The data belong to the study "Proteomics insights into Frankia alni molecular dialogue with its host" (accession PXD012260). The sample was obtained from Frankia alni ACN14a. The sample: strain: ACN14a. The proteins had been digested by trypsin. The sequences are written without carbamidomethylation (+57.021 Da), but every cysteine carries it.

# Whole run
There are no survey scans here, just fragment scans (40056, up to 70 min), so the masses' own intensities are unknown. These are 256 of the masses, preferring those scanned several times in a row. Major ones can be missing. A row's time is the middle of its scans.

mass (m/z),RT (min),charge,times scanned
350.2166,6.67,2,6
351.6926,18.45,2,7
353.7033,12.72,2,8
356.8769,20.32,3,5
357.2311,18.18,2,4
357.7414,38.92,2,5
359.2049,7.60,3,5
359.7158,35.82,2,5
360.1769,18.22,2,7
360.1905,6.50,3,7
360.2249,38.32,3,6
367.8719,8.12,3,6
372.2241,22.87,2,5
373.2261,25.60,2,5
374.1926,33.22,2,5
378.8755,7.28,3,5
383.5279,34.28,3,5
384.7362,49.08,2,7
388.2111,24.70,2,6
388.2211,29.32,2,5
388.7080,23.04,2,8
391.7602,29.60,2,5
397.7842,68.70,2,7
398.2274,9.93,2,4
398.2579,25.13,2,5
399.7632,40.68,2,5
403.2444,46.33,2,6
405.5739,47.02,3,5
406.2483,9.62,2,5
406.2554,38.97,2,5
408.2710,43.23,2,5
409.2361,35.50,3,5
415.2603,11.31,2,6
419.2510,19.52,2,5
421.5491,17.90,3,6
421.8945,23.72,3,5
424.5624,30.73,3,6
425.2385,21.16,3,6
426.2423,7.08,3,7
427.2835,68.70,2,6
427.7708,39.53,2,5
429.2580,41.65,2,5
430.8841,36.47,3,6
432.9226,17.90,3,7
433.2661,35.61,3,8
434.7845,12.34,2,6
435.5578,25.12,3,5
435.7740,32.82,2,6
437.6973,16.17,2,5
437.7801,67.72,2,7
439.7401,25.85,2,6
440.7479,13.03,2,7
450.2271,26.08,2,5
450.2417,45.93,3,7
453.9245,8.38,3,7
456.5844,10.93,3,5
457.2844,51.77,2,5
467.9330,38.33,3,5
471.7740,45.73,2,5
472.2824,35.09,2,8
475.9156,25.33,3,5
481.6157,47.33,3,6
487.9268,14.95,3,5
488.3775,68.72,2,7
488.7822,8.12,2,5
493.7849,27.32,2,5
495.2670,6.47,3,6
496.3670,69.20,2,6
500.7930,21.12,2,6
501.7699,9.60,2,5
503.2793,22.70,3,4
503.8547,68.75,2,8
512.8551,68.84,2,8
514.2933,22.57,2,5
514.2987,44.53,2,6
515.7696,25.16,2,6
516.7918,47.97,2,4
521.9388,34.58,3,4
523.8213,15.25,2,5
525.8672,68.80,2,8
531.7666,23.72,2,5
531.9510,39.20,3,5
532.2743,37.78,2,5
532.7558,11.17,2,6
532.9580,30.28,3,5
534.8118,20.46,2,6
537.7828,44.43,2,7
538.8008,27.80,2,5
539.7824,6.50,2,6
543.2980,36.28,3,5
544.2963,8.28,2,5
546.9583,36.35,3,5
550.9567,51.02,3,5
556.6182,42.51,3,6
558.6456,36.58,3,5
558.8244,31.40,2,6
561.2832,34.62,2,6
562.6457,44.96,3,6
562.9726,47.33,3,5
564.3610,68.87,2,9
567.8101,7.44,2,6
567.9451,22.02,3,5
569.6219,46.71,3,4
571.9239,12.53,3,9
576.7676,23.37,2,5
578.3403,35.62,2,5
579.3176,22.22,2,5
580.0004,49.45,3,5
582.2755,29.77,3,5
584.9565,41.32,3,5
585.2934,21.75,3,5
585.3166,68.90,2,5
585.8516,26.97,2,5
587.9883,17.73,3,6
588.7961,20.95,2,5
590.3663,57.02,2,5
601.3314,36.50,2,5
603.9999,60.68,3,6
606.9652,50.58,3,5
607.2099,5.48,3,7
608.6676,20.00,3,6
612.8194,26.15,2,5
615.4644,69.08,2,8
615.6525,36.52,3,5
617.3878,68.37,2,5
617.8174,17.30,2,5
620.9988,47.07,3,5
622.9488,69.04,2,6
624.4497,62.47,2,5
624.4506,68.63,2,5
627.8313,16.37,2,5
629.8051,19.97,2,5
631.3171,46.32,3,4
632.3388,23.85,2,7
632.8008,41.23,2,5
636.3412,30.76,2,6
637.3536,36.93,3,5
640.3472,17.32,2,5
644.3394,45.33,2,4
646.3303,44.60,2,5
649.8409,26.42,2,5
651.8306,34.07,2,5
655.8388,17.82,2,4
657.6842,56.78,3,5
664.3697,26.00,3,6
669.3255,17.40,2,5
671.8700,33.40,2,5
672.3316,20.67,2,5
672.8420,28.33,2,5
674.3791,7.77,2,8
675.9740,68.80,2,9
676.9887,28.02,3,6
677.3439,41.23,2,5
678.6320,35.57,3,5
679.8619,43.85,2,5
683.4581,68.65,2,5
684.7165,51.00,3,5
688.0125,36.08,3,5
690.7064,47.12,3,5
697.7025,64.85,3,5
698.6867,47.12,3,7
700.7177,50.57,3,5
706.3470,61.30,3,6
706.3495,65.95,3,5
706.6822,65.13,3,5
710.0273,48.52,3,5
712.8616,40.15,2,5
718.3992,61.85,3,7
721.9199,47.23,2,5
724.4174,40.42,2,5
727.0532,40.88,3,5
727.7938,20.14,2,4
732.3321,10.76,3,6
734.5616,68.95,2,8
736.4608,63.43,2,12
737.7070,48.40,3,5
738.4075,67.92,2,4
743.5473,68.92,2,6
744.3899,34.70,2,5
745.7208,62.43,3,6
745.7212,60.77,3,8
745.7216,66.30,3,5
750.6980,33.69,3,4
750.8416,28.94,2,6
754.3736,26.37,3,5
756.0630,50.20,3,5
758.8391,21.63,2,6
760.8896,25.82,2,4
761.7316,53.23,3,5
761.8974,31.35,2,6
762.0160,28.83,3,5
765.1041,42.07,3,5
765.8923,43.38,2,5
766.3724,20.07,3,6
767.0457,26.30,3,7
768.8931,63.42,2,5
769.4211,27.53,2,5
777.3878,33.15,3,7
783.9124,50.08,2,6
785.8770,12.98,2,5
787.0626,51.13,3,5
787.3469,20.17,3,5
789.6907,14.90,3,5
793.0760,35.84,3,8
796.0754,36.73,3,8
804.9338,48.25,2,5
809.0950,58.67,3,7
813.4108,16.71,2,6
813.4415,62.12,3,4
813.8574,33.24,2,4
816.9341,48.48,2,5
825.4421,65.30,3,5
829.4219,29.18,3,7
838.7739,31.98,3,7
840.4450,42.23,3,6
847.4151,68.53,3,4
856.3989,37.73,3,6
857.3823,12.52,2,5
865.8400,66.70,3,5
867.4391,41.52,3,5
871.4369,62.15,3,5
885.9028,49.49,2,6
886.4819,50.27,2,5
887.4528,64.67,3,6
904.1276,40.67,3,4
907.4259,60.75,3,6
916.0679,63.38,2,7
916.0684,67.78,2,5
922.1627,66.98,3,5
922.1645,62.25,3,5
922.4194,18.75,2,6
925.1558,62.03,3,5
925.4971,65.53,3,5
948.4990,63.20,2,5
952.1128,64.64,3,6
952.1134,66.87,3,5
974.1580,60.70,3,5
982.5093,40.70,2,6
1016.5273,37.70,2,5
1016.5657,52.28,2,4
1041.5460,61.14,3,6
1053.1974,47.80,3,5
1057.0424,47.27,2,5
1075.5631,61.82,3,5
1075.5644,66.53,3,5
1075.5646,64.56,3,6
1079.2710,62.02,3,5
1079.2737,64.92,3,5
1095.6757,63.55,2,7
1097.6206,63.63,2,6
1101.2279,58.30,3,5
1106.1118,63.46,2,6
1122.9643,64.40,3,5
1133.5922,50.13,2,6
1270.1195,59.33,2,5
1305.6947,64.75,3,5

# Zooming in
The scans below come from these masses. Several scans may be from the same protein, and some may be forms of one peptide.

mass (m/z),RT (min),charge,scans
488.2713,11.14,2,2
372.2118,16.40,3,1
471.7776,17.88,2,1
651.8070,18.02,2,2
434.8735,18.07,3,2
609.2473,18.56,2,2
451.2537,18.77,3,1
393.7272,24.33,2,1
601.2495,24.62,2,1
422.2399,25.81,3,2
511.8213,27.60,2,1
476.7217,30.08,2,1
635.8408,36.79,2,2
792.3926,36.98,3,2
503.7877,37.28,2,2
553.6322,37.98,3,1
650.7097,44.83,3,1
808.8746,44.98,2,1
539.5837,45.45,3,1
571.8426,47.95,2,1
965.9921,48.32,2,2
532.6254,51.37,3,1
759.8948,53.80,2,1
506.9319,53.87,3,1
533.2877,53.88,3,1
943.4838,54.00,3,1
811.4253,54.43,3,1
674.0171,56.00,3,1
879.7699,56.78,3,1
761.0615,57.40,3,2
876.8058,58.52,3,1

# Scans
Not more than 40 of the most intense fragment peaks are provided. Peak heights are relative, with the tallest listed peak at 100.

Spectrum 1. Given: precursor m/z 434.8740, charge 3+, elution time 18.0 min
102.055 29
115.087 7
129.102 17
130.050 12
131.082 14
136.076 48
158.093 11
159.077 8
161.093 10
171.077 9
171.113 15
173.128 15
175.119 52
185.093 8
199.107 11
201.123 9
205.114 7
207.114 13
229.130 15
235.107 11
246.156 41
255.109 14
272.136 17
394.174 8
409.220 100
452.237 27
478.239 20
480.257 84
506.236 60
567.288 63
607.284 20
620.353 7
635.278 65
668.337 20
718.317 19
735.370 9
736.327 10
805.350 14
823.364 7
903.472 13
Annotated peaks:
y1 +R	175.119
y2 +A	246.156
y3 +Y	409.220
y3 2+	205.114
y4 +A	480.257
y5 +S	567.288
y6 +T	668.337
b2 +DR	272.136
b4 +YA	506.236
b5 +E	635.278
b6 +T	736.327
b7 +S	823.364
y1-NH3	158.093
y2-NH3	229.130
b2-NH3	255.109
b6-H2O	718.317
b7-H2O	805.350
a4	478.239
a5	607.284
int. SA-CO	131.082
int. SA	159.077
int. YA-CO	207.114
int. YA	235.107
imm E	102.055
imm Y	136.076
Peptide: DRYAETSAYAR
How sure: very high, 99%
Protein: DNA-directed RNA polymerase subunit beta' (rpoC, Q0RRS9)

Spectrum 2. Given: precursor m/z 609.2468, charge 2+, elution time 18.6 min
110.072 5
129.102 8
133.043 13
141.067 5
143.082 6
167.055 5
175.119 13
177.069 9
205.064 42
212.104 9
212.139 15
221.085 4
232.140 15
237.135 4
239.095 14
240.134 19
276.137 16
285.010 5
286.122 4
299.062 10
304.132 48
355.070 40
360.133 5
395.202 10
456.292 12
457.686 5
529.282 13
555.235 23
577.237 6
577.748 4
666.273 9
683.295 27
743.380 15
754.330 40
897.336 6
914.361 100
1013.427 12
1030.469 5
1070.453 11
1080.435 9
Annotated peaks:
y1 +R	175.119
y2 +G	232.140
y3 +Y	395.202
y4 +C	555.235
y5 +Q	683.295
y6 +A	754.330
y7 +C	914.361
y7 2+	457.686
y8 +V	1013.427
y9 +G	1070.453
b2 +M[+15.9949]G	205.064
b3 +V	304.132
y5-NH3	666.273
y7-NH3	897.336
b2-CH4SO	141.067
b3-CH4SO	240.134
b3-H2O	286.122
a2	177.069
a3	276.137
int. CAQ	360.133
imm C(cam)	133.043
Peptide: M[+15.9949]GVCAQCYGR
How sure: very high, 99%
Protein: DNA-directed RNA polymerase subunit beta' (rpoC, Q0RRS9)

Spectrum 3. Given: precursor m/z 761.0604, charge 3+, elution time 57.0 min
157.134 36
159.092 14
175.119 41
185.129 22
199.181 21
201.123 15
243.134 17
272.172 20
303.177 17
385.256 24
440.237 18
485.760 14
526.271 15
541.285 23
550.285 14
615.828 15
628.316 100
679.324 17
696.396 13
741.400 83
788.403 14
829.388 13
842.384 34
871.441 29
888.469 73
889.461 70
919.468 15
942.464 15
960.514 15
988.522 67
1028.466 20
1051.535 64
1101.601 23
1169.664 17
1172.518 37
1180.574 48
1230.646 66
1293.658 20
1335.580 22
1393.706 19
Annotated peaks:
y1 +R	175.119
y3 +GA	303.177
y4 +H	440.237
y5 +T	541.285
y6 +S	628.316
y7 +I	741.400
y8 +F	888.469
y9 +Y	1051.535
y9 2+	526.271
y10 +E	1180.574
y11 +L	1293.658
b7	788.403
b8 +T	889.461
b9 +V	988.522
b10 +L	1101.601
b11 +E	1230.646
b11 2+	615.828
b12 +Y	1393.706
b8-H2O	871.441
b9-H2O 2+	485.760
int. TV	201.123
int. LE	243.134
Peptide: ANFREGLTVLEYFISTHGAR
How sure: very high, 99%
Protein: DNA-directed RNA polymerase subunit beta' (rpoC, Q0RRS9)

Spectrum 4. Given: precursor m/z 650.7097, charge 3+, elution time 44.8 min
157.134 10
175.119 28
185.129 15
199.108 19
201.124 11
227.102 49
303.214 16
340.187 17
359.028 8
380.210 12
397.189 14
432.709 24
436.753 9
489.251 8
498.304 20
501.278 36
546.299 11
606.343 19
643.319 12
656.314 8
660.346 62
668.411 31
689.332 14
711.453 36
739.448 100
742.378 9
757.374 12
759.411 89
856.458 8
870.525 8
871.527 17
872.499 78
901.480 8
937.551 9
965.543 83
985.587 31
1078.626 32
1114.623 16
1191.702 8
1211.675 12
Annotated peaks:
y1 +R	175.119
y2 +K	303.214
y4 +NE	546.299
y5 +N	660.346
y6 +V	759.411
y6 2+	380.210
y7 +I	872.499
y7 2+	436.753
y8 +I	985.587
y9 +E	1114.623
y10 +P	1211.675
y10 2+	606.343
b4	498.304
b6 +LG	668.411
b7 +A	739.448
b9 +PE	965.543
b10 +I	1078.626
b11 +I	1191.702
y5-NH3	643.319
a7	711.453
a9	937.551
int. PE-CO	199.108
int. PE	227.102
int. PEI	340.187
Peptide: RLLDLGAPEIIVNNEKR
How sure: very high, 99%
Protein: DNA-directed RNA polymerase subunit beta' (rpoC, Q0RRS9)

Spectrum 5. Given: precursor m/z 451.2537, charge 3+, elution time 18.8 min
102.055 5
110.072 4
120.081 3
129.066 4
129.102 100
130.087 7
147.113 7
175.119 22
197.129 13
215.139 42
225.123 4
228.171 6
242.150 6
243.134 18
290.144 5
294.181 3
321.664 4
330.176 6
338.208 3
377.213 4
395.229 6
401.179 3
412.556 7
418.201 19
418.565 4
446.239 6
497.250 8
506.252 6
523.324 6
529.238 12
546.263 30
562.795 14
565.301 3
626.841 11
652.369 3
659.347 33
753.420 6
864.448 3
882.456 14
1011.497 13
Annotated peaks:
y1 +K	147.113
y2 +F	294.181
y3 +T	395.229
y4 +K	523.324
y5 +E	652.369
y6 +T	753.420
y6 2+	377.213
y7 +E	882.456
y8 +E	1011.497
y8 2+	506.252
y9 2+ +I	562.795
y10 2+ +K	626.841
b2 +VK	228.171
y1-H2O	129.102
y1-NH3	130.087
y7-H2O	864.448
y8-H2O 2+	497.250
imm E	102.055
imm F	120.081
Peptide: VKIEETEKTFK
How sure: very high, 99%
Protein: DNA-directed RNA polymerase subunit beta' (rpoC, Q0RRS9)

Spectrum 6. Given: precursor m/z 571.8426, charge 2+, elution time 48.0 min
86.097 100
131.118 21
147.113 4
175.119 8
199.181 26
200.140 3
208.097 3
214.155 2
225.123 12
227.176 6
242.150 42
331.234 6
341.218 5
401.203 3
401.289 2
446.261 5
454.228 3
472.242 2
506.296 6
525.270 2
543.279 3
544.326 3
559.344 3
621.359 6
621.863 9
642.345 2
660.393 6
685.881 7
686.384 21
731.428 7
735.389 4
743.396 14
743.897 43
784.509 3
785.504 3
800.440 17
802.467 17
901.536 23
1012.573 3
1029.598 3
Annotated peaks:
y1 +K	147.113
y3 +AL	331.234
y4 +D	446.261
y5 +L	559.344
y6 +T	660.393
y7 +A	731.428
y8 +A	802.467
y9 +V	901.536
y10 +Q	1029.598
b2 +IQ	242.150
b3 +V	341.218
y10-NH3	1012.573
y10-H2O 2+	506.296
b2-NH3	225.123
a2	214.155
int. ATLD	401.203
imm L/I	86.097
Peptide: IQVAATLDALK
How sure: very high, 99%
Protein: DNA-directed RNA polymerase subunit beta' (rpoC, Q0RRS9)

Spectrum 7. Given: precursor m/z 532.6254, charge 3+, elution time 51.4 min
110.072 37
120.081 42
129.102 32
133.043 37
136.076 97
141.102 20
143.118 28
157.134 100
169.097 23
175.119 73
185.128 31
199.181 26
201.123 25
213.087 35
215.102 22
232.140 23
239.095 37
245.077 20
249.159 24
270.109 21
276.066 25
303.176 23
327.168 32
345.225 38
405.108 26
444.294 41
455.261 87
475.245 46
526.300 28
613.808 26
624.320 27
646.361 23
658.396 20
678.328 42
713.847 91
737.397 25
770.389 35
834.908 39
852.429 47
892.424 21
Annotated peaks:
y4	455.261
y5 +A	526.300
y1-H2O	129.102
b4-H2O	327.168
Peptide: SGVTVAIEDVVAPPNK
How sure: low, 60%
Protein: DNA-directed RNA polymerase subunit beta' (rpoC, Q0RRS9), if the peptide is right

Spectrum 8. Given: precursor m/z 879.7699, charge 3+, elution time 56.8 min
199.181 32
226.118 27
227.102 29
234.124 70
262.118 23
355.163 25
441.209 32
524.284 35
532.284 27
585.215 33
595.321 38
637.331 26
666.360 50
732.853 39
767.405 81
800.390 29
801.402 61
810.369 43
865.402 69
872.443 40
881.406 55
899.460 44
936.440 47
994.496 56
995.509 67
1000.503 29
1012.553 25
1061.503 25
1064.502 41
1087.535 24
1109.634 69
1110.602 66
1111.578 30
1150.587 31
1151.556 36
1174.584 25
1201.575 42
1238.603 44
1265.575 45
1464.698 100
Annotated peaks:
y7	865.402
y8 +A	936.440
y10 +GA	1064.502
y12 +NS	1265.575
b2 +NF	262.118
b9	1061.503
y7-CH4SO	801.402
y8-CH4SO	872.443
y10-CH4SO	1000.503
y11-CH4SO	1087.535
y12-CH4SO	1201.575
a2	234.124
int. PQTN	441.209
int. PQTNPV	637.331
Peptide: NFPQTNPVYVLVNSGAAGNMM[+15.9949]QIR
How sure: low, 45%
Lower-ranked matches: NFPQTNPVYVLVNSGAAGNM[+15.9949]MQIR - low, 40%
Same sequence; the site is what is uncertain.
Protein: DNA-directed RNA polymerase subunit beta' (rpoC, Q0RRS9)

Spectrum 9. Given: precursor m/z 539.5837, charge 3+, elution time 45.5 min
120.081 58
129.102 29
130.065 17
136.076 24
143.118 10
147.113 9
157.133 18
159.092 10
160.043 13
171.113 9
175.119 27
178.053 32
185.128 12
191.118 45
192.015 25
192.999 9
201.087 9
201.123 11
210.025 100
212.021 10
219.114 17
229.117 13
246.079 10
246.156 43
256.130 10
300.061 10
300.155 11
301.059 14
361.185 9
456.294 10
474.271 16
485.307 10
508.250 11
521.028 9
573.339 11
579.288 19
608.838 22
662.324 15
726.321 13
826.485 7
Annotated peaks:
y1 +R	175.119
y2 +A	246.156
y3 +D	361.185
y4 +F	508.250
y5 +A	579.288
y6 +M[+15.9949]	726.321
b2 +AF	219.114
y6-CH4SO	662.324
a2	191.118
int. VAE	300.155
imm F	120.081
Peptide: AFSSVAEAQM[+15.9949]AFDAR
How sure: very high, 99%
Protein: DNA-directed RNA polymerase subunit beta' (rpoC, Q0RRS9)

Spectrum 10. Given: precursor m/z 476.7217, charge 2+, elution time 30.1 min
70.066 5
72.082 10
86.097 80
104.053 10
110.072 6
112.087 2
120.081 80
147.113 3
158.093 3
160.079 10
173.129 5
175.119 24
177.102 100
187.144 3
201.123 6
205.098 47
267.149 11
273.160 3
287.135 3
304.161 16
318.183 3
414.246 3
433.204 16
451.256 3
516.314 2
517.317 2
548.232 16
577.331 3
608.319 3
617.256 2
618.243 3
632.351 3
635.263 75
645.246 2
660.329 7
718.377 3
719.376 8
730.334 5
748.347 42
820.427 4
Annotated peaks:
y1 +R	175.119
y2 +E	304.161
y3 +E	433.204
y4 +D	548.232
y5 +S	635.263
y6 +L	748.347
b2 +GF	205.098
b3 +L	318.183
y1-NH3	158.093
y2-NH3	287.135
y5-H2O	617.256
y5-NH3	618.243
y6-H2O	730.334
a2	177.102
int. LS-CO	173.129
int. LS	201.123
imm L/I	86.097
imm R-NH3	112.087
imm F	120.081
Peptide: GFLSDEER
How sure: very high, 99%
Protein: DNA-directed RNA polymerase subunit beta' (rpoC, Q0RRS9)

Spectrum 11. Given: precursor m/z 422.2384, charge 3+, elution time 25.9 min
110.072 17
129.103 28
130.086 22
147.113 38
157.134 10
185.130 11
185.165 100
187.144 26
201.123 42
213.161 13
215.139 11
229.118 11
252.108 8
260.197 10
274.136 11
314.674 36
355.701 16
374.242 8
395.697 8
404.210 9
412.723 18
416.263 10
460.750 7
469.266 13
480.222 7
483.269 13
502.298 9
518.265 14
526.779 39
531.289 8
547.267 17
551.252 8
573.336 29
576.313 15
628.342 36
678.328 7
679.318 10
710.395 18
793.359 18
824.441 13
Annotated peaks:
y1 +K	147.113
y2 +I	260.197
y3 +N	374.242
y4 +Q	502.298
y5 +A	573.336
y6 +H	710.395
y6 2+	355.701
y7 +N	824.441
y7 2+	412.723
y8 2+ +L	469.266
y9 2+ +D	526.779
y10 2+ +V	576.313
b2 +LV	213.161
y1-H2O	129.103
y1-NH3	130.086
y7-NH3 2+	404.210
y8-NH3 2+	460.750
y9-NH3 2+	518.265
a2	185.165
int. DL-CO	201.123
int. DL	229.118
int. NH	252.108
int. DLNH	480.222
imm H	110.072
Peptide: LVDLNHAQNIK
How sure: very high, 99%
Protein: DNA-directed RNA polymerase subunit beta' (rpoC, Q0RRS9)

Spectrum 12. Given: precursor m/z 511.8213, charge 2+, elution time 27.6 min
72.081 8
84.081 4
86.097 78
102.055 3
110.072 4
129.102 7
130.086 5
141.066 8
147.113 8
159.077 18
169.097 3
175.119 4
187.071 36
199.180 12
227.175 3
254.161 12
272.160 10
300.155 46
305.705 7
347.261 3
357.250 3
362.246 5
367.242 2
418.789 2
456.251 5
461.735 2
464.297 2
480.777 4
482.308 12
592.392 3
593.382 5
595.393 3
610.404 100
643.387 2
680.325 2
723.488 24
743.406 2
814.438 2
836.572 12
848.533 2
Annotated peaks:
y1 +K	147.113
y3 +PI	357.250
y5 +PR	610.404
y5 2+	305.705
y6 +I	723.488
y6 2+	362.246
y7 +I	836.572
y7 2+	418.789
b2 +GE	187.071
b3 +I	300.155
y1-H2O	129.102
y1-NH3	130.086
y5-NH3	593.382
a2	159.077
a3	272.160
int. II-CO	199.180
int. II	227.175
int. PR	254.161
int. IPRP	464.297
imm K-NH3	84.081
imm L/I	86.097
imm E	102.055
Peptide: GEIIPRPIK
How sure: very high, 99%
Protein: DNA-directed RNA polymerase subunit beta' (rpoC, Q0RRS9)

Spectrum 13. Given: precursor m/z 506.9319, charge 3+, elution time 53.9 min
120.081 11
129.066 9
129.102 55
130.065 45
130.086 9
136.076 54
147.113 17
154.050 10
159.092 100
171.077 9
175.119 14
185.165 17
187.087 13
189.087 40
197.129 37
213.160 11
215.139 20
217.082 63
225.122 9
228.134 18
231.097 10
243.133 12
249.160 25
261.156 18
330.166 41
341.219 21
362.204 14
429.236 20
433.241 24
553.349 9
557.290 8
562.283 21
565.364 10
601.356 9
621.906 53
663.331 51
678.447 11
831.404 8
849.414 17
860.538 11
Annotated peaks:
y1 +K	147.113
y2 +N	261.156
y3 +T	362.204
y4 +A	433.241
y5 +E	562.283
y6 +T	663.331
y7 +W	849.414
b2 +SE	217.082
b3 +L	330.166
b4 +V	429.236
b5 +Q	557.290
y1-H2O	129.102
y1-NH3	130.086
y7-H2O	831.404
a2	189.087
int. LV-CO	185.165
int. LV	213.160
int. EL-CO	215.139
int. EL-H2O	225.122
int. VQ	228.134
int. TE	231.097
int. EL	243.133
int. LVQ	341.219
imm W	159.092
Peptide: SELVQIWTEATNK
How sure: very high, 99%
Protein: DNA-directed RNA polymerase subunit beta' (rpoC, Q0RRS9)

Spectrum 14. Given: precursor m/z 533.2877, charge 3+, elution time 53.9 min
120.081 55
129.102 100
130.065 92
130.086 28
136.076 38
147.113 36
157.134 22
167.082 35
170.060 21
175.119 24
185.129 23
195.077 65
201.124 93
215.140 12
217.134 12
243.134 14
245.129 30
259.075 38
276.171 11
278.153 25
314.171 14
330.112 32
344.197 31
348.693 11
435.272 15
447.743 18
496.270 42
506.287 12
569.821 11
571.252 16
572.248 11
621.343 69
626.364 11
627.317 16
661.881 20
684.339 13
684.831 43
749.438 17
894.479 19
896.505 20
Annotated peaks:
y1 +K	147.113
y2 +M	278.153
y5 +PFV	621.343
y6 +K	749.438
y7 +F	896.505
y9 2+ +EL	569.821
y10 2+ +L	626.364
y11 2+ +A	661.881
y1-H2O	129.102
y1-NH3	130.086
b2-NH3	259.075
b3-NH3	330.112
b5-H2O	571.252
b6-H2O	684.339
int. ALE	314.171
int. PFV	344.197
imm F	120.081
Peptide: QM[+15.9949]ALELFKPFVMK
How sure: very high, 99%
Protein: DNA-directed RNA polymerase subunit beta' (rpoC, Q0RRS9)

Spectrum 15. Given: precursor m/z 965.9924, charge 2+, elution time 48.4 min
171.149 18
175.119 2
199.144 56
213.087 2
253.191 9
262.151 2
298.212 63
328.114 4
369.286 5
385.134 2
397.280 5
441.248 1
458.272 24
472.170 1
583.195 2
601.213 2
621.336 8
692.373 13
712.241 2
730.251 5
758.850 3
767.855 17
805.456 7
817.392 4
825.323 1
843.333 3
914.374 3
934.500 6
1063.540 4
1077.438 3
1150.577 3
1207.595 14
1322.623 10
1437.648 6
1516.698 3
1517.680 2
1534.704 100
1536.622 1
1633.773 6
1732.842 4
Annotated peaks:
y1 +R	175.119
y2 +S	262.151
y4 +PV	458.272
y5 +Y	621.336
y6 +A	692.373
y7 +I	805.456
y8 +E	934.500
y9 +E	1063.540
y10 +S	1150.577
y11 +G	1207.595
y12 +D	1322.623
y13 +D	1437.648
y14 +P	1534.704
y14 2+	767.855
y15 +V	1633.773
y15 2+	817.392
y16 +V	1732.842
b2 +VV	199.144
b3 +V	298.212
b4 +V	397.280
y4-NH3	441.248
y14-H2O	1516.698
y14-NH3	1517.680
y14-H2O 2+	758.850
a2	171.149
a4	369.286
int. PD	213.087
int. PDD	328.114
int. PDDG	385.134
int. PDDGS	472.170
int. PDDGSE	601.213
Peptide: VVVVPDDGSEEIAYPVSR
How sure: very high, 99%
Protein: DNA-directed RNA polymerase subunit beta' (rpoC, Q0RRS9)

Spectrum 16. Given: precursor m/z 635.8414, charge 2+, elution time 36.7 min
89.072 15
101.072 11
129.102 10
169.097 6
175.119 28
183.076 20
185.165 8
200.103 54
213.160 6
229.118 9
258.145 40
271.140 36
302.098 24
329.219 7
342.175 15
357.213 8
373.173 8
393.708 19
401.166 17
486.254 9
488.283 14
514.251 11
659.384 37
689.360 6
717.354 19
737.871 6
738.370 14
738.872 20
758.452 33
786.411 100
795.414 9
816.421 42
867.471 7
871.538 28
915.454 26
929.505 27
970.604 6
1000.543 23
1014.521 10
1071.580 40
Annotated peaks:
y1 +R	175.119
y4 +LAE	488.283
y6 +ND	717.354
y7 +V	816.421
y8 +I	929.505
y9 +A	1000.543
y10 +A	1071.580
b2 +AQ	200.103
b3 +A	271.140
b4 +A	342.175
b2-NH3	183.076
imm Q	101.072
Peptide: AQAAIVNDLAER
How sure: very high, 99%
Protein: DNA-directed RNA polymerase subunit beta' (rpoC, Q0RRS9)

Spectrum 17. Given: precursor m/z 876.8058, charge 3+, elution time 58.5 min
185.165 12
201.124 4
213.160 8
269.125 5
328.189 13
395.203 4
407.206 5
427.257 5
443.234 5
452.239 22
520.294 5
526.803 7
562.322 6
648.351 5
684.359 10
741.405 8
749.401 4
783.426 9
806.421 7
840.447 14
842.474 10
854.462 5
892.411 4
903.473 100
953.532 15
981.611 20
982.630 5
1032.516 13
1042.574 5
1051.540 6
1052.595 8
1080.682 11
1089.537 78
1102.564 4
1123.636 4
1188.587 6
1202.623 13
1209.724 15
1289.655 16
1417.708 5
Annotated peaks:
y3 +TMR	407.206
y4 +L	520.294
y5 +Q	648.351
y6 +T	749.401
y7 +G	806.421
b2 +LV	213.160
b3 +D	328.189
b4 +V	427.257
b7 +GEA	684.359
b8 +V	783.426
b9 +G	840.447
b10 +I	953.532
b11 +V	1052.595
b12 +A	1123.636
y7-NH3 2+	395.203
a2	185.165
Peptide: LVDVGEAVGIVAAQSIGEP[+15.9949]GTQLTMR isolated at M+1
How sure: high, 90%
Protein: DNA-directed RNA polymerase subunit beta' (rpoC, Q0RRS9)

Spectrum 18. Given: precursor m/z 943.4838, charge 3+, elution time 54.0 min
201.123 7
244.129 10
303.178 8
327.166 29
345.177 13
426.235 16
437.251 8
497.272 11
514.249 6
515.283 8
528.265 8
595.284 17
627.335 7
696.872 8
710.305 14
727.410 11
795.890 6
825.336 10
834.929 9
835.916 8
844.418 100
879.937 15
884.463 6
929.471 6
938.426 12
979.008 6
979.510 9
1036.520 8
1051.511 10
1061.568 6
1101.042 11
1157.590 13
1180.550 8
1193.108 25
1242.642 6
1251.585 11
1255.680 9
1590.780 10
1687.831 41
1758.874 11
Annotated peaks:
y2 +QR	303.178
y4 +YE	595.284
y5 +D	710.305
y6 +D	825.336
y7 +L	938.426
y8 +I	1051.511
y9 +E	1180.550
y10 +A	1251.585
y13 +PNK	1590.780
y13 2+	795.890
y14 +P	1687.831
y14 2+	844.418
y15 +A	1758.874
y15 2+	879.937
y16 2+ +V	929.471
y17 2+ +V	979.008
y18 2+ +D	1036.520
y19 2+ +E	1101.042
y20 2+ +I	1157.590
y21 2+ +A	1193.108
y22 2+ +V	1242.642
b3 +SGV	244.129
b4 +T	345.177
b6 +VA	515.283
b4-H2O	327.166
b5-H2O	426.235
b6-H2O	497.272
int. VT	201.123
int. PPNK	437.251
y17 2+ isotope	979.510
Peptide: SGVTVAIEDVVAPPNKAEILDDYEQR
How sure: very high, 99%
Protein: DNA-directed RNA polymerase subunit beta' (rpoC, Q0RRS9)

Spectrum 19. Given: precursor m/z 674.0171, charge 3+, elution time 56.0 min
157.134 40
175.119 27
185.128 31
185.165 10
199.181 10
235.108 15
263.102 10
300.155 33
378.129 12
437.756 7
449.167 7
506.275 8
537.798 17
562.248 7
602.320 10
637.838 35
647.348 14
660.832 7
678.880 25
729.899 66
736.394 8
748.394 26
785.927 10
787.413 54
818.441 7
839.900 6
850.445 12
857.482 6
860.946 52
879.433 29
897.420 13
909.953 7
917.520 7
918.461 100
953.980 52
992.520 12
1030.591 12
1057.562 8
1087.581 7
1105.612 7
Annotated peaks:
y1 +R	175.119
y7 2+	437.756
y9 2+ +AE	537.798
y10 2+ +E	602.320
y11 2+ +A	637.838
y13 2+ +LA	729.899
y14 2+ +D	787.413
y15 2+ +F	860.946
y16 2+ +D	918.461
y17 2+ +A	953.980
b2 +LA	185.128
b3 +D	300.155
b5 +FD	562.248
y7-NH3	857.482
y9-NH3	1057.562
y16-NH3 2+	909.953
a2	157.134
int. DF-CO	235.108
int. DF	263.102
int. DFD	378.129
int. ADFD	449.167
Peptide: LADFDLAAEAESLRETIR
How sure: very high, 99%
Protein: DNA-directed RNA polymerase subunit beta' (rpoC, Q0RRS9)
Likely also present: LVDFKNTVLIMTSNLGTR, 3+, precursor 674.71. Ions: y6 647.348, y7 748.394, b7 818.441, y8 879.433, y9 992.520, b9 1030.591

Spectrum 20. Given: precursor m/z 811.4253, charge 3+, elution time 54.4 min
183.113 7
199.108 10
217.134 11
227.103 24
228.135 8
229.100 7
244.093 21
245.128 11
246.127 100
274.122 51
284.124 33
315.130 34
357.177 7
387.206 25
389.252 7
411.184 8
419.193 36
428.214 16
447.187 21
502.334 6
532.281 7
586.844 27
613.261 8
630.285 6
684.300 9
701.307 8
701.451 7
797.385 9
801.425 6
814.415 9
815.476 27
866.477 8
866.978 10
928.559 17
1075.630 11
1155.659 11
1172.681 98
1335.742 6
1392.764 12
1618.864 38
Annotated peaks:
y3 +NKK	389.252
y4 +L	502.334
y7 +NAQ	815.476
y8 +I	928.559
y9 +F	1075.630
y10 +P	1172.681
y10 2+	586.844
y11 +Y	1335.742
y12 +G	1392.764
y14 +PE	1618.864
y15 2+ +L	866.477
b2 +CL	274.122
b3 +L	387.206
b7	814.415
y10-NH3	1155.659
y14-NH3 2+	801.425
b5-NH3	613.261
b6-NH3	684.300
b7-NH3	797.385
a2	246.127
int. PE-CO	199.108
int. PF-CO	217.134
int. PE	227.103
int. LN	228.135
int. NE	244.093
int. PF	245.128
int. PEG	284.124
int. NEA	315.130
int. LNE	357.177
int. LNEA	428.214
int. PEGY	447.187
y15 2+ isotope	866.978
Peptide: CLLNEALPEGYPFINAQLNKK
How sure: very high, 99%
Protein: DNA-directed RNA polymerase subunit beta' (rpoC, Q0RRS9)

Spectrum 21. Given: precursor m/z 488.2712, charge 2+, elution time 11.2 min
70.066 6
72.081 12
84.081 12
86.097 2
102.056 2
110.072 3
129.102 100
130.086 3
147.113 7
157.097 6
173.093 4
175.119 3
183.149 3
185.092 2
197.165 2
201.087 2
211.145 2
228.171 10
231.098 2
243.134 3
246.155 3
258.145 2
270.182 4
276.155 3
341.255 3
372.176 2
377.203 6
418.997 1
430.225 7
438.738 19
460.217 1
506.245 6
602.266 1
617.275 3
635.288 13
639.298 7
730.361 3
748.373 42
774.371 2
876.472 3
Compared with scan 5, the neutral mass is about 376.21 Da lighter. Shared peaks include that scan's b2 and y1. Moved by the same mass, divided by the ion's charge: that scan's y5 to 276.155 (y2 here), y6 to 377.203 (y3 here), y7 to 506.245 (y4 here), y8 to 635.288 (y5 here), y10 2+ to 438.738 (y7 2+ here).
Annotated peaks:
y1 +K	147.113
y2 +E	276.155
y3 +T	377.203
y4 +E	506.245
y5 +E	635.288
y6 +I	748.373
y7 +K	876.472
y7 2+	438.738
b2 +VK	228.171
b3 +I	341.255
y1-H2O	129.102
y1-NH3	130.086
y2-H2O	258.145
y5-H2O	617.275
y6-H2O	730.361
y7-NH3 2+	430.225
b2-NH3	211.145
int. ET	231.098
int. IE	243.134
int. IEE	372.176
imm V	72.081
imm K-NH3	84.081
imm L/I	86.097
imm E	102.056
Peptide: VKIEETEK
How sure: very high, 99%
Protein: DNA-directed RNA polymerase subunit beta' (rpoC, Q0RRS9)

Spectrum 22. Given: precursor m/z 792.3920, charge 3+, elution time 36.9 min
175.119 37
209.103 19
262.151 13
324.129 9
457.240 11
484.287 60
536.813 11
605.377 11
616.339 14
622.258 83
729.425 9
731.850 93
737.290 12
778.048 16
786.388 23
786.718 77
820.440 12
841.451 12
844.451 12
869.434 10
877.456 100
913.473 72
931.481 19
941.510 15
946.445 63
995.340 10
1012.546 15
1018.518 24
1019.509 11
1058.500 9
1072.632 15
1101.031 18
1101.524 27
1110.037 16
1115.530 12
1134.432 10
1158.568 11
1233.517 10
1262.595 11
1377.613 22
Annotated peaks:
y1 +R	175.119
y5	622.258
y6 +D	737.290
y12 2+	731.850
y16 2+	946.445
y19 2+ +LVD	1110.037
b4	484.287
b8	913.473
b8 2+	457.240
b9 +V	1012.546
b15 2+	877.456
b19 2+	1101.031
y10-NH3	1233.517
y19-NH3 2+	1101.524
prec-H2O 3+	786.388
prec-NH3 3+	786.718
Peptide: RLVDVSQDVIVREEDCGTER
How sure: high, 90%
Protein: DNA-directed RNA polymerase subunit beta' (rpoC, Q0RRS9)
Likely also present: ILIHQPSAQGEGQSSDIEIQAR, 3+, precursor 793.08. Ions: b5 605.377, y5 616.339, y6 729.425, y7 844.451, y8 931.481, y9 1018.518

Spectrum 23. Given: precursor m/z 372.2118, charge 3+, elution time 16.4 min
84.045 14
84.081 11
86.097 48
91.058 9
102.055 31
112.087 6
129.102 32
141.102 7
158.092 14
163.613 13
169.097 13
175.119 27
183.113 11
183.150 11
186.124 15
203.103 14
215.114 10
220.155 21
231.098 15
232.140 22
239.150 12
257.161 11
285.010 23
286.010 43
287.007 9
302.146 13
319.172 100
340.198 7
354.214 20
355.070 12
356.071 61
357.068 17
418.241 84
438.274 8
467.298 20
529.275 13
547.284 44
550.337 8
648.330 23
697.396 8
Annotated peaks:
y1 +R	175.119
y2 +G	232.140
y3 +S	319.172
y4 +V	418.241
y5 +E	547.284
y6 +T	648.330
b2 +GK	186.124
b3 +A	257.161
b4 +P	354.214
b5 +I	467.298
y1-NH3	158.092
y2-NH3	215.114
y3-NH3	302.146
y5-H2O	529.275
b2-NH3	169.097
b3-H2O	239.150
b6-H2O	550.337
int. TE-CO	203.103
int. TE	231.098
imm E-H2O	84.045
imm K-NH3	84.081
imm L/I	86.097
imm E	102.055
imm R-NH3	112.087
Peptide: GKAPITEVSGR
How sure: very high, 99%
Protein: DNA-directed RNA polymerase subunit beta' (rpoC, Q0RRS9)

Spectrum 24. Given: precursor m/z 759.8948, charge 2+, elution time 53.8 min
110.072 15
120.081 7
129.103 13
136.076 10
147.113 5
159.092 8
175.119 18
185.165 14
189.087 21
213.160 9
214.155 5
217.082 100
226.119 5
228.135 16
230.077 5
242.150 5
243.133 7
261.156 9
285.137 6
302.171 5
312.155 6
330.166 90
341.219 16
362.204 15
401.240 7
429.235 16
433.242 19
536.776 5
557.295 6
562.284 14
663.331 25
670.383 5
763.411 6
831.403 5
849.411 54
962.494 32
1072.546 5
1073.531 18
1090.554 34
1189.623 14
Same neutral mass as scan 13, in a different charge state and at about the same time. The peaks in common include that scan's b5, y1, y2, y3, y4, y5, y6 and y7.
Annotated peaks:
y1 +K	147.113
y2 +N	261.156
y3 +T	362.204
y4 +A	433.242
y5 +E	562.284
y6 +T	663.331
y7 +W	849.411
y8 +I	962.494
y9 +Q	1090.554
y10 +V	1189.623
b2 +SE	217.082
b3 +L	330.166
b4 +V	429.235
b5 +Q	557.295
b6 +I	670.383
y1-H2O	129.103
y7-H2O	831.403
y9-H2O	1072.546
y9-NH3	1073.531
y9-H2O 2+	536.776
b3-H2O	312.155
a2	189.087
a3	302.171
a4	401.240
int. LV-CO	185.165
int. LV	213.160
int. QI-CO	214.155
int. VQ	228.135
int. QI	242.150
int. EL	243.133
int. LVQ	341.219
imm W	159.092
Peptide: SELVQIWTEATNK
How sure: very high, 99%
Protein: DNA-directed RNA polymerase subunit beta' (rpoC, Q0RRS9)

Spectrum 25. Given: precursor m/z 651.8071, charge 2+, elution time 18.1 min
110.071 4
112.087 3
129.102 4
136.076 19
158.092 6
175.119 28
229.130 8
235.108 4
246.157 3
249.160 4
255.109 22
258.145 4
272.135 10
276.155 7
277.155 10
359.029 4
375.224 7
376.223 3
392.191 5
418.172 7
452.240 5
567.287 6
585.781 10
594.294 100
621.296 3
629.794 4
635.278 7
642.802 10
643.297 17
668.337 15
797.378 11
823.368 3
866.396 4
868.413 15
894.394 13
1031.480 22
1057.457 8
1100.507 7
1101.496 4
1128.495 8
The same neutral mass as scan 1, in a different charge state and at about the same time. The peaks in common include scan 1's b2, b5, y1, y2, y5 and y6.
Annotated peaks:
y1 +R	175.119
y2 +A	246.157
y5 +SAY	567.287
y6 +T	668.337
y7 +E	797.378
y8 +A	868.413
y9 +Y	1031.480
y10 2+ +R	594.294
b2 +DR	272.135
b5 +YAE	635.278
b8 +TSA	894.394
b9 +Y	1057.457
b10 +A	1128.495
y1-NH3	158.092
y2-NH3	229.130
y3-NH3	392.191
y10-NH3 2+	585.781
b2-NH3	255.109
b3-NH3	418.172
a8	866.396
a10	1100.507
prec-H2O 2+	642.802
prec-NH3 2+	643.297
int. YA	235.108
imm R-NH3	112.087
imm Y	136.076
Peptide: DRYAETSAYAR
How sure: very high, 99%
Protein: DNA-directed RNA polymerase subunit beta' (rpoC, Q0RRS9)

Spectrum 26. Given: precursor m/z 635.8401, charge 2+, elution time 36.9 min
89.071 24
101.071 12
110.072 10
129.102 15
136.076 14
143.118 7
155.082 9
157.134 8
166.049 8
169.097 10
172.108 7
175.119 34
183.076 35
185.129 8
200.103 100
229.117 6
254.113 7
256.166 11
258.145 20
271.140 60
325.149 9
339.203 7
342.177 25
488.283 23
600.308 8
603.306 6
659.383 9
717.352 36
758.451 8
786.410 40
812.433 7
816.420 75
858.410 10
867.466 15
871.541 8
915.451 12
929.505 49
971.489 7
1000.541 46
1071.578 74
Same precursor as scan 16 and at about the same time. The peaks in common include scan 16's b4, y1, y4, y6, y7, y8, y9 and y10.
Annotated peaks:
y1 +R	175.119
y4 +LAE	488.283
y5 +D	603.306
y6 +N	717.352
y7 +V	816.420
y8 +I	929.505
y9 +A	1000.541
y10 +A	1071.578
b2 +AQ	200.103
b3 +A	271.140
b4 +A	342.177
b2-NH3	183.076
b3-NH3	254.113
b4-NH3	325.149
a2	172.108
int. AI-CO	157.134
int. AI	185.129
int. DL	229.117
int. AAI	256.166
imm Q	101.071
Peptide: AQAAIVNDLAER
How sure: very high, 99%
Protein: DNA-directed RNA polymerase subunit beta' (rpoC, Q0RRS9)

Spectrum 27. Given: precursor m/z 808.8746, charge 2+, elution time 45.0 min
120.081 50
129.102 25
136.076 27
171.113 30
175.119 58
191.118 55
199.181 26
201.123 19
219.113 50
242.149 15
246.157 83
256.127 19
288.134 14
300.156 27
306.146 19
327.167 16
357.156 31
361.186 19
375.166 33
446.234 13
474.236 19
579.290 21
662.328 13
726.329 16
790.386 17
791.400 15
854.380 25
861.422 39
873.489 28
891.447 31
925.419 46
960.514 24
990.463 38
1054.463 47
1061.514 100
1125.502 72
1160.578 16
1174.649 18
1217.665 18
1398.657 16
Same neutral mass as scan 9, at another charge and at about the same time. Recurring here: that scan's b2, y1, y2, y3, y5 and y6.
Annotated peaks:
y1 +R	175.119
y2 +A	246.157
y3 +D	361.186
y5 +AF	579.290
y6 +M[+15.9949]	726.329
y7 +Q	854.380
y8 +A	925.419
y9 +E	1054.463
y10 +A	1125.502
b2 +AF	219.113
b3 +S	306.146
y6-CH4SO	662.328
y7-CH4SO	790.386
y8-CH4SO	861.422
y9-CH4SO	990.463
y11-CH4SO	1160.578
b3-H2O	288.134
b4-H2O	375.166
b5-H2O	474.236
a2	191.118
int. VA	171.113
int. VAE	300.156
imm F	120.081
Peptide: AFSSVAEAQM[+15.9949]AFDAR
How sure: very high, 99%
Protein: DNA-directed RNA polymerase subunit beta' (rpoC, Q0RRS9)

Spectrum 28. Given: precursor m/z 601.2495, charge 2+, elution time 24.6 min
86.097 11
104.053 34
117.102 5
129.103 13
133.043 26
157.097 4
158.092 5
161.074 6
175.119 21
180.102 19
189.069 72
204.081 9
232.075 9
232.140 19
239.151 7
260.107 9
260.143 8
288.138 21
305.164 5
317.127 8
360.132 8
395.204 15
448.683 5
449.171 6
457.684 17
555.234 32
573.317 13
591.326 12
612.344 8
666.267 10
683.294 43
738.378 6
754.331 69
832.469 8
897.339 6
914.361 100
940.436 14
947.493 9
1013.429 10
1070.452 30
Relative to scan 2, this peptide measures about 15.99 Da lighter. The peaks in common include scan 2's y3, y4, y5, y6, y7, y7 2+, y8 and y9. Moved by the same mass: scan 2's b2 to 189.069, b3 to 288.138.
Annotated peaks:
y1 +R	175.119
y2 +G	232.140
y3 +Y	395.204
y4 +C	555.234
y5 +Q	683.294
y6 +A	754.331
y7 +C	914.361
y7 2+	457.684
y8 +V	1013.429
y9 +G	1070.452
b2 +MG	189.069
b3 +V	288.138
y1-NH3	158.092
y5-NH3	666.267
y7-NH3	897.339
y7-NH3 2+	449.171
a2	161.074
a3	260.143
int. GV-CO	129.103
int. GV	157.097
int. CA-CO	204.081
int. CA	232.075
int. VC	260.107
int. GVC	317.127
int. CAQ	360.132
imm M	104.053
imm C(cam)	133.043
Peptide: MGVCAQCYGR
How sure: very high, 99%
Protein: DNA-directed RNA polymerase subunit beta' (rpoC, Q0RRS9)
Likely also present: VRDLQPYVGR, 2+, precursor 601.84. Ions: y5 591.326, b5 612.344, y7 832.469, y8 947.493

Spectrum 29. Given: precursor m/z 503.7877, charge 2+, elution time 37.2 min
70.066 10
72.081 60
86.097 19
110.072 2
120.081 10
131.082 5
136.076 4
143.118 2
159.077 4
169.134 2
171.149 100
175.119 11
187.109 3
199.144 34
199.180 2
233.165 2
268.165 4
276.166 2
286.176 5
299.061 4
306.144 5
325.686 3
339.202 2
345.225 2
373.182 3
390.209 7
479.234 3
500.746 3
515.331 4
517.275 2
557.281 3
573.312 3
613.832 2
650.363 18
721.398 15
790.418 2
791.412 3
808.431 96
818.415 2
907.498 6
Annotated peaks:
y1 +R	175.119
y2 +T	276.166
y3 +N	390.209
y5 +FL	650.363
y5 2+	325.686
y6 +A	721.398
y7 +S	808.431
y8 +V	907.498
b2 +VV	199.144
b3 +S	286.176
y3-NH3	373.182
y7-H2O	790.418
b3-H2O	268.165
b4-H2O	339.202
a2	171.149
int. SA-CO	131.082
int. SA	159.077
int. VS	187.109
int. SAF	306.144
imm V	72.081
imm L/I	86.097
imm F	120.081
Peptide: VVSAFLNTR
How sure: very high, 99%
Protein: DNA-directed RNA polymerase subunit beta' (rpoC, Q0RRS9)

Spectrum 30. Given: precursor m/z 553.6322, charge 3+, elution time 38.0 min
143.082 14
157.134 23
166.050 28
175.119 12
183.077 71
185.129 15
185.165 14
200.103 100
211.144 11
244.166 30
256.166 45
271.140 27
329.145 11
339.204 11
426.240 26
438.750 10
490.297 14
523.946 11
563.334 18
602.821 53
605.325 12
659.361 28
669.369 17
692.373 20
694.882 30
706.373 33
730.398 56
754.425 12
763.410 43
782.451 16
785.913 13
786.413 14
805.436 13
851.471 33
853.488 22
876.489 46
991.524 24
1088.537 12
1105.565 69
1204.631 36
Relative to scan 16, the neutral mass is about 388.21 Da heavier. The peaks in common include scan 16's b2 and b3. Moved by the same mass: that scan's y1 to 563.334 (y4 here), y4 to 876.489 (y7 here), y6 to 1105.565 (y9 here), y7 to 1204.631 (y10 here).
Annotated peaks:
y2 +PK	244.166
y4 +RY	563.334
y5 +E	692.373
y6 +A	763.410
y7 +L	876.489
y7 2+	438.750
y8 +D	991.524
y9 +N	1105.565
y10 +V	1204.631
y10 2+	602.821
y11 2+ +I	659.361
y12 2+ +A	694.882
y13 2+ +A	730.398
b2 +AQ	200.103
b3 +A	271.140
y9-NH3	1088.537
y14-NH3 2+	785.913
b2-NH3	183.077
int. AA	143.082
int. AI-CO	157.134
int. AI	185.129
int. AAI	256.166
int. VND	329.145
y14-NH3 2+ isotope	786.413
Peptide: AQAAIVNDLAERYPK
How sure: very high, 99%
Protein: DNA-directed RNA polymerase subunit beta' (rpoC, Q0RRS9)

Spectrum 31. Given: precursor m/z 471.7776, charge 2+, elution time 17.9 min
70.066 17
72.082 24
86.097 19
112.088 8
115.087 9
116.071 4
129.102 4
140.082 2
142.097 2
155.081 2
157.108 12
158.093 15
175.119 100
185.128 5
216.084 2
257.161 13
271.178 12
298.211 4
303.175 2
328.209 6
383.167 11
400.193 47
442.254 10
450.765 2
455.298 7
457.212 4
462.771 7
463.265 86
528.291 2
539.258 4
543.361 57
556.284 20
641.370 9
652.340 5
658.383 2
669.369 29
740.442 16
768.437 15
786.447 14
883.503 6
Annotated peaks:
y1 +R	175.119
y5	543.361
y6 +D	658.383
y8 +GA	786.447
b4	400.193
b5 +G	457.212
b6 +V	556.284
b7 +L	669.369
b8 +V	768.437
y1-H2O	157.108
y1-NH3	158.093
y2-NH3	257.161
b4-NH3	383.167
b6-NH3	539.258
b7-NH3	652.340
a6	528.291
a7	641.370
a8	740.442
prec-H2O 2+	462.771
prec-NH3 2+	463.265
imm V	72.082
imm L/I	86.097
imm R-NH3	112.088
Peptide: RGADGVLVR
How sure: very high, 99%
Protein: DNA-directed RNA polymerase subunit beta' (rpoC, Q0RRS9)

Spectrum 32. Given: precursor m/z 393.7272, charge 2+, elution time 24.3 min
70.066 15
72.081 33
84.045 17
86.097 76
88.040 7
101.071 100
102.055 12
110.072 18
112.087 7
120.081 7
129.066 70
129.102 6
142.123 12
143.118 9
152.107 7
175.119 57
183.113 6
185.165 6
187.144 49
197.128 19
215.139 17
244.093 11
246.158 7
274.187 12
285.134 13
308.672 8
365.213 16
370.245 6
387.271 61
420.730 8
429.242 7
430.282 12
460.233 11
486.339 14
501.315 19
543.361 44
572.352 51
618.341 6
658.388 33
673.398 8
Compared with scan 31, this peptide measures about 156.10 Da lighter. Shared peaks include scan 31's y1, y5 and y6. Shifted by that mass: that scan's b4 to 244.093 (b3 here).
Annotated peaks:
y1 +R	175.119
y2 +V	274.187
y3 +L	387.271
y4 +V	486.339
y5 +G	543.361
y6 +D	658.388
y7 2+ +A	365.213
b2 +GA	129.066
b3 +D	244.093
y3-NH3	370.245
a2	101.071
imm V	72.081
imm L/I	86.097
imm D	88.040
imm R-NH3	112.087
Peptide: GADGVLVR
How sure: very high, 99%
Protein: DNA-directed RNA polymerase subunit beta' (rpoC, Q0RRS9)

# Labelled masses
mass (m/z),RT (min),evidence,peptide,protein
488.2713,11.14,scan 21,VKIEETEK,rpoC
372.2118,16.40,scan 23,GKAPITEVSGR,rpoC
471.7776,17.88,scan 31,RGADGVLVR,rpoC
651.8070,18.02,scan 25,DRYAETSAYAR,rpoC
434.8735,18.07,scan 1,DRYAETSAYAR,rpoC
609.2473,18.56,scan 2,M[+15.9949]GVCAQCYGR,rpoC
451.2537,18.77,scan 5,VKIEETEKTFK,rpoC
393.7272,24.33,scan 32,GADGVLVR,rpoC
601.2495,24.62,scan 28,MGVCAQCYGR,rpoC
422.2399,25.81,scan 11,LVDLNHAQNIK,rpoC
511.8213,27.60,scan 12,GEIIPRPIK,rpoC
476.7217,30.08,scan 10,GFLSDEER,rpoC
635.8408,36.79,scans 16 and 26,AQAAIVNDLAER,rpoC
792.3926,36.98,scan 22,RLVDVSQDVIVREEDCGTER,rpoC
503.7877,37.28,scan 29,VVSAFLNTR,rpoC
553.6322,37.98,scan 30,AQAAIVNDLAERYPK,rpoC
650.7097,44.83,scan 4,RLLDLGAPEIIVNNEKR,rpoC
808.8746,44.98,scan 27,AFSSVAEAQM[+15.9949]AFDAR,rpoC
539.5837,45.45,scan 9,AFSSVAEAQM[+15.9949]AFDAR,rpoC
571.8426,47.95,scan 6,IQVAATLDALK,rpoC
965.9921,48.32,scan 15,VVVVPDDGSEEIAYPVSR,rpoC
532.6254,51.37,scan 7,SGVTVAIEDVVAPPNK (uncertain),"rpoC, if the peptide is right"
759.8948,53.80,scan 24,SELVQIWTEATNK,rpoC
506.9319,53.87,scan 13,SELVQIWTEATNK,rpoC
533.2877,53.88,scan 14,QM[+15.9949]ALELFKPFVMK,rpoC
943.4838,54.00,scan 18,SGVTVAIEDVVAPPNKAEILDDYEQR,rpoC
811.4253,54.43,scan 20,CLLNEALPEGYPFINAQLNKK,rpoC
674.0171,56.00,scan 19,LADFDLAAEAESLRETIR,rpoC
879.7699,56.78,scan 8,NFPQTNPVYVLVNSGAAGNMM[+15.9949]QIR (site uncertain),rpoC
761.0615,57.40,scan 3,ANFREGLTVLEYFISTHGAR,rpoC
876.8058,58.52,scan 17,LVDVGEAVGIVAAQSIGEP[+15.9949]GTQLTMR isolated at M+1,rpoC

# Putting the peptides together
- Scans 1, 2, 3, 4, 5, 6, 8, 9, 10, 11, 12, 13, 14, 15, 16, 17, 18, 19, 20, 21, 22, 23, 24, 25, 26, 27, 28, 29, 30, 31 and 32: 26 peptides of DNA-directed RNA polymerase subunit beta' (rpoC, Q0RRS9). These scans cover residues 265-282, 298-306, 356-372, 446-458, 460-470, 601-615, 657-703, 713-738, 749-756, 758-770, 778-801, 815-843, 862-881, 890-909, 958-967, 974-999 and 1029-1068 of its 1296 residues. Scan 7 may belong here too.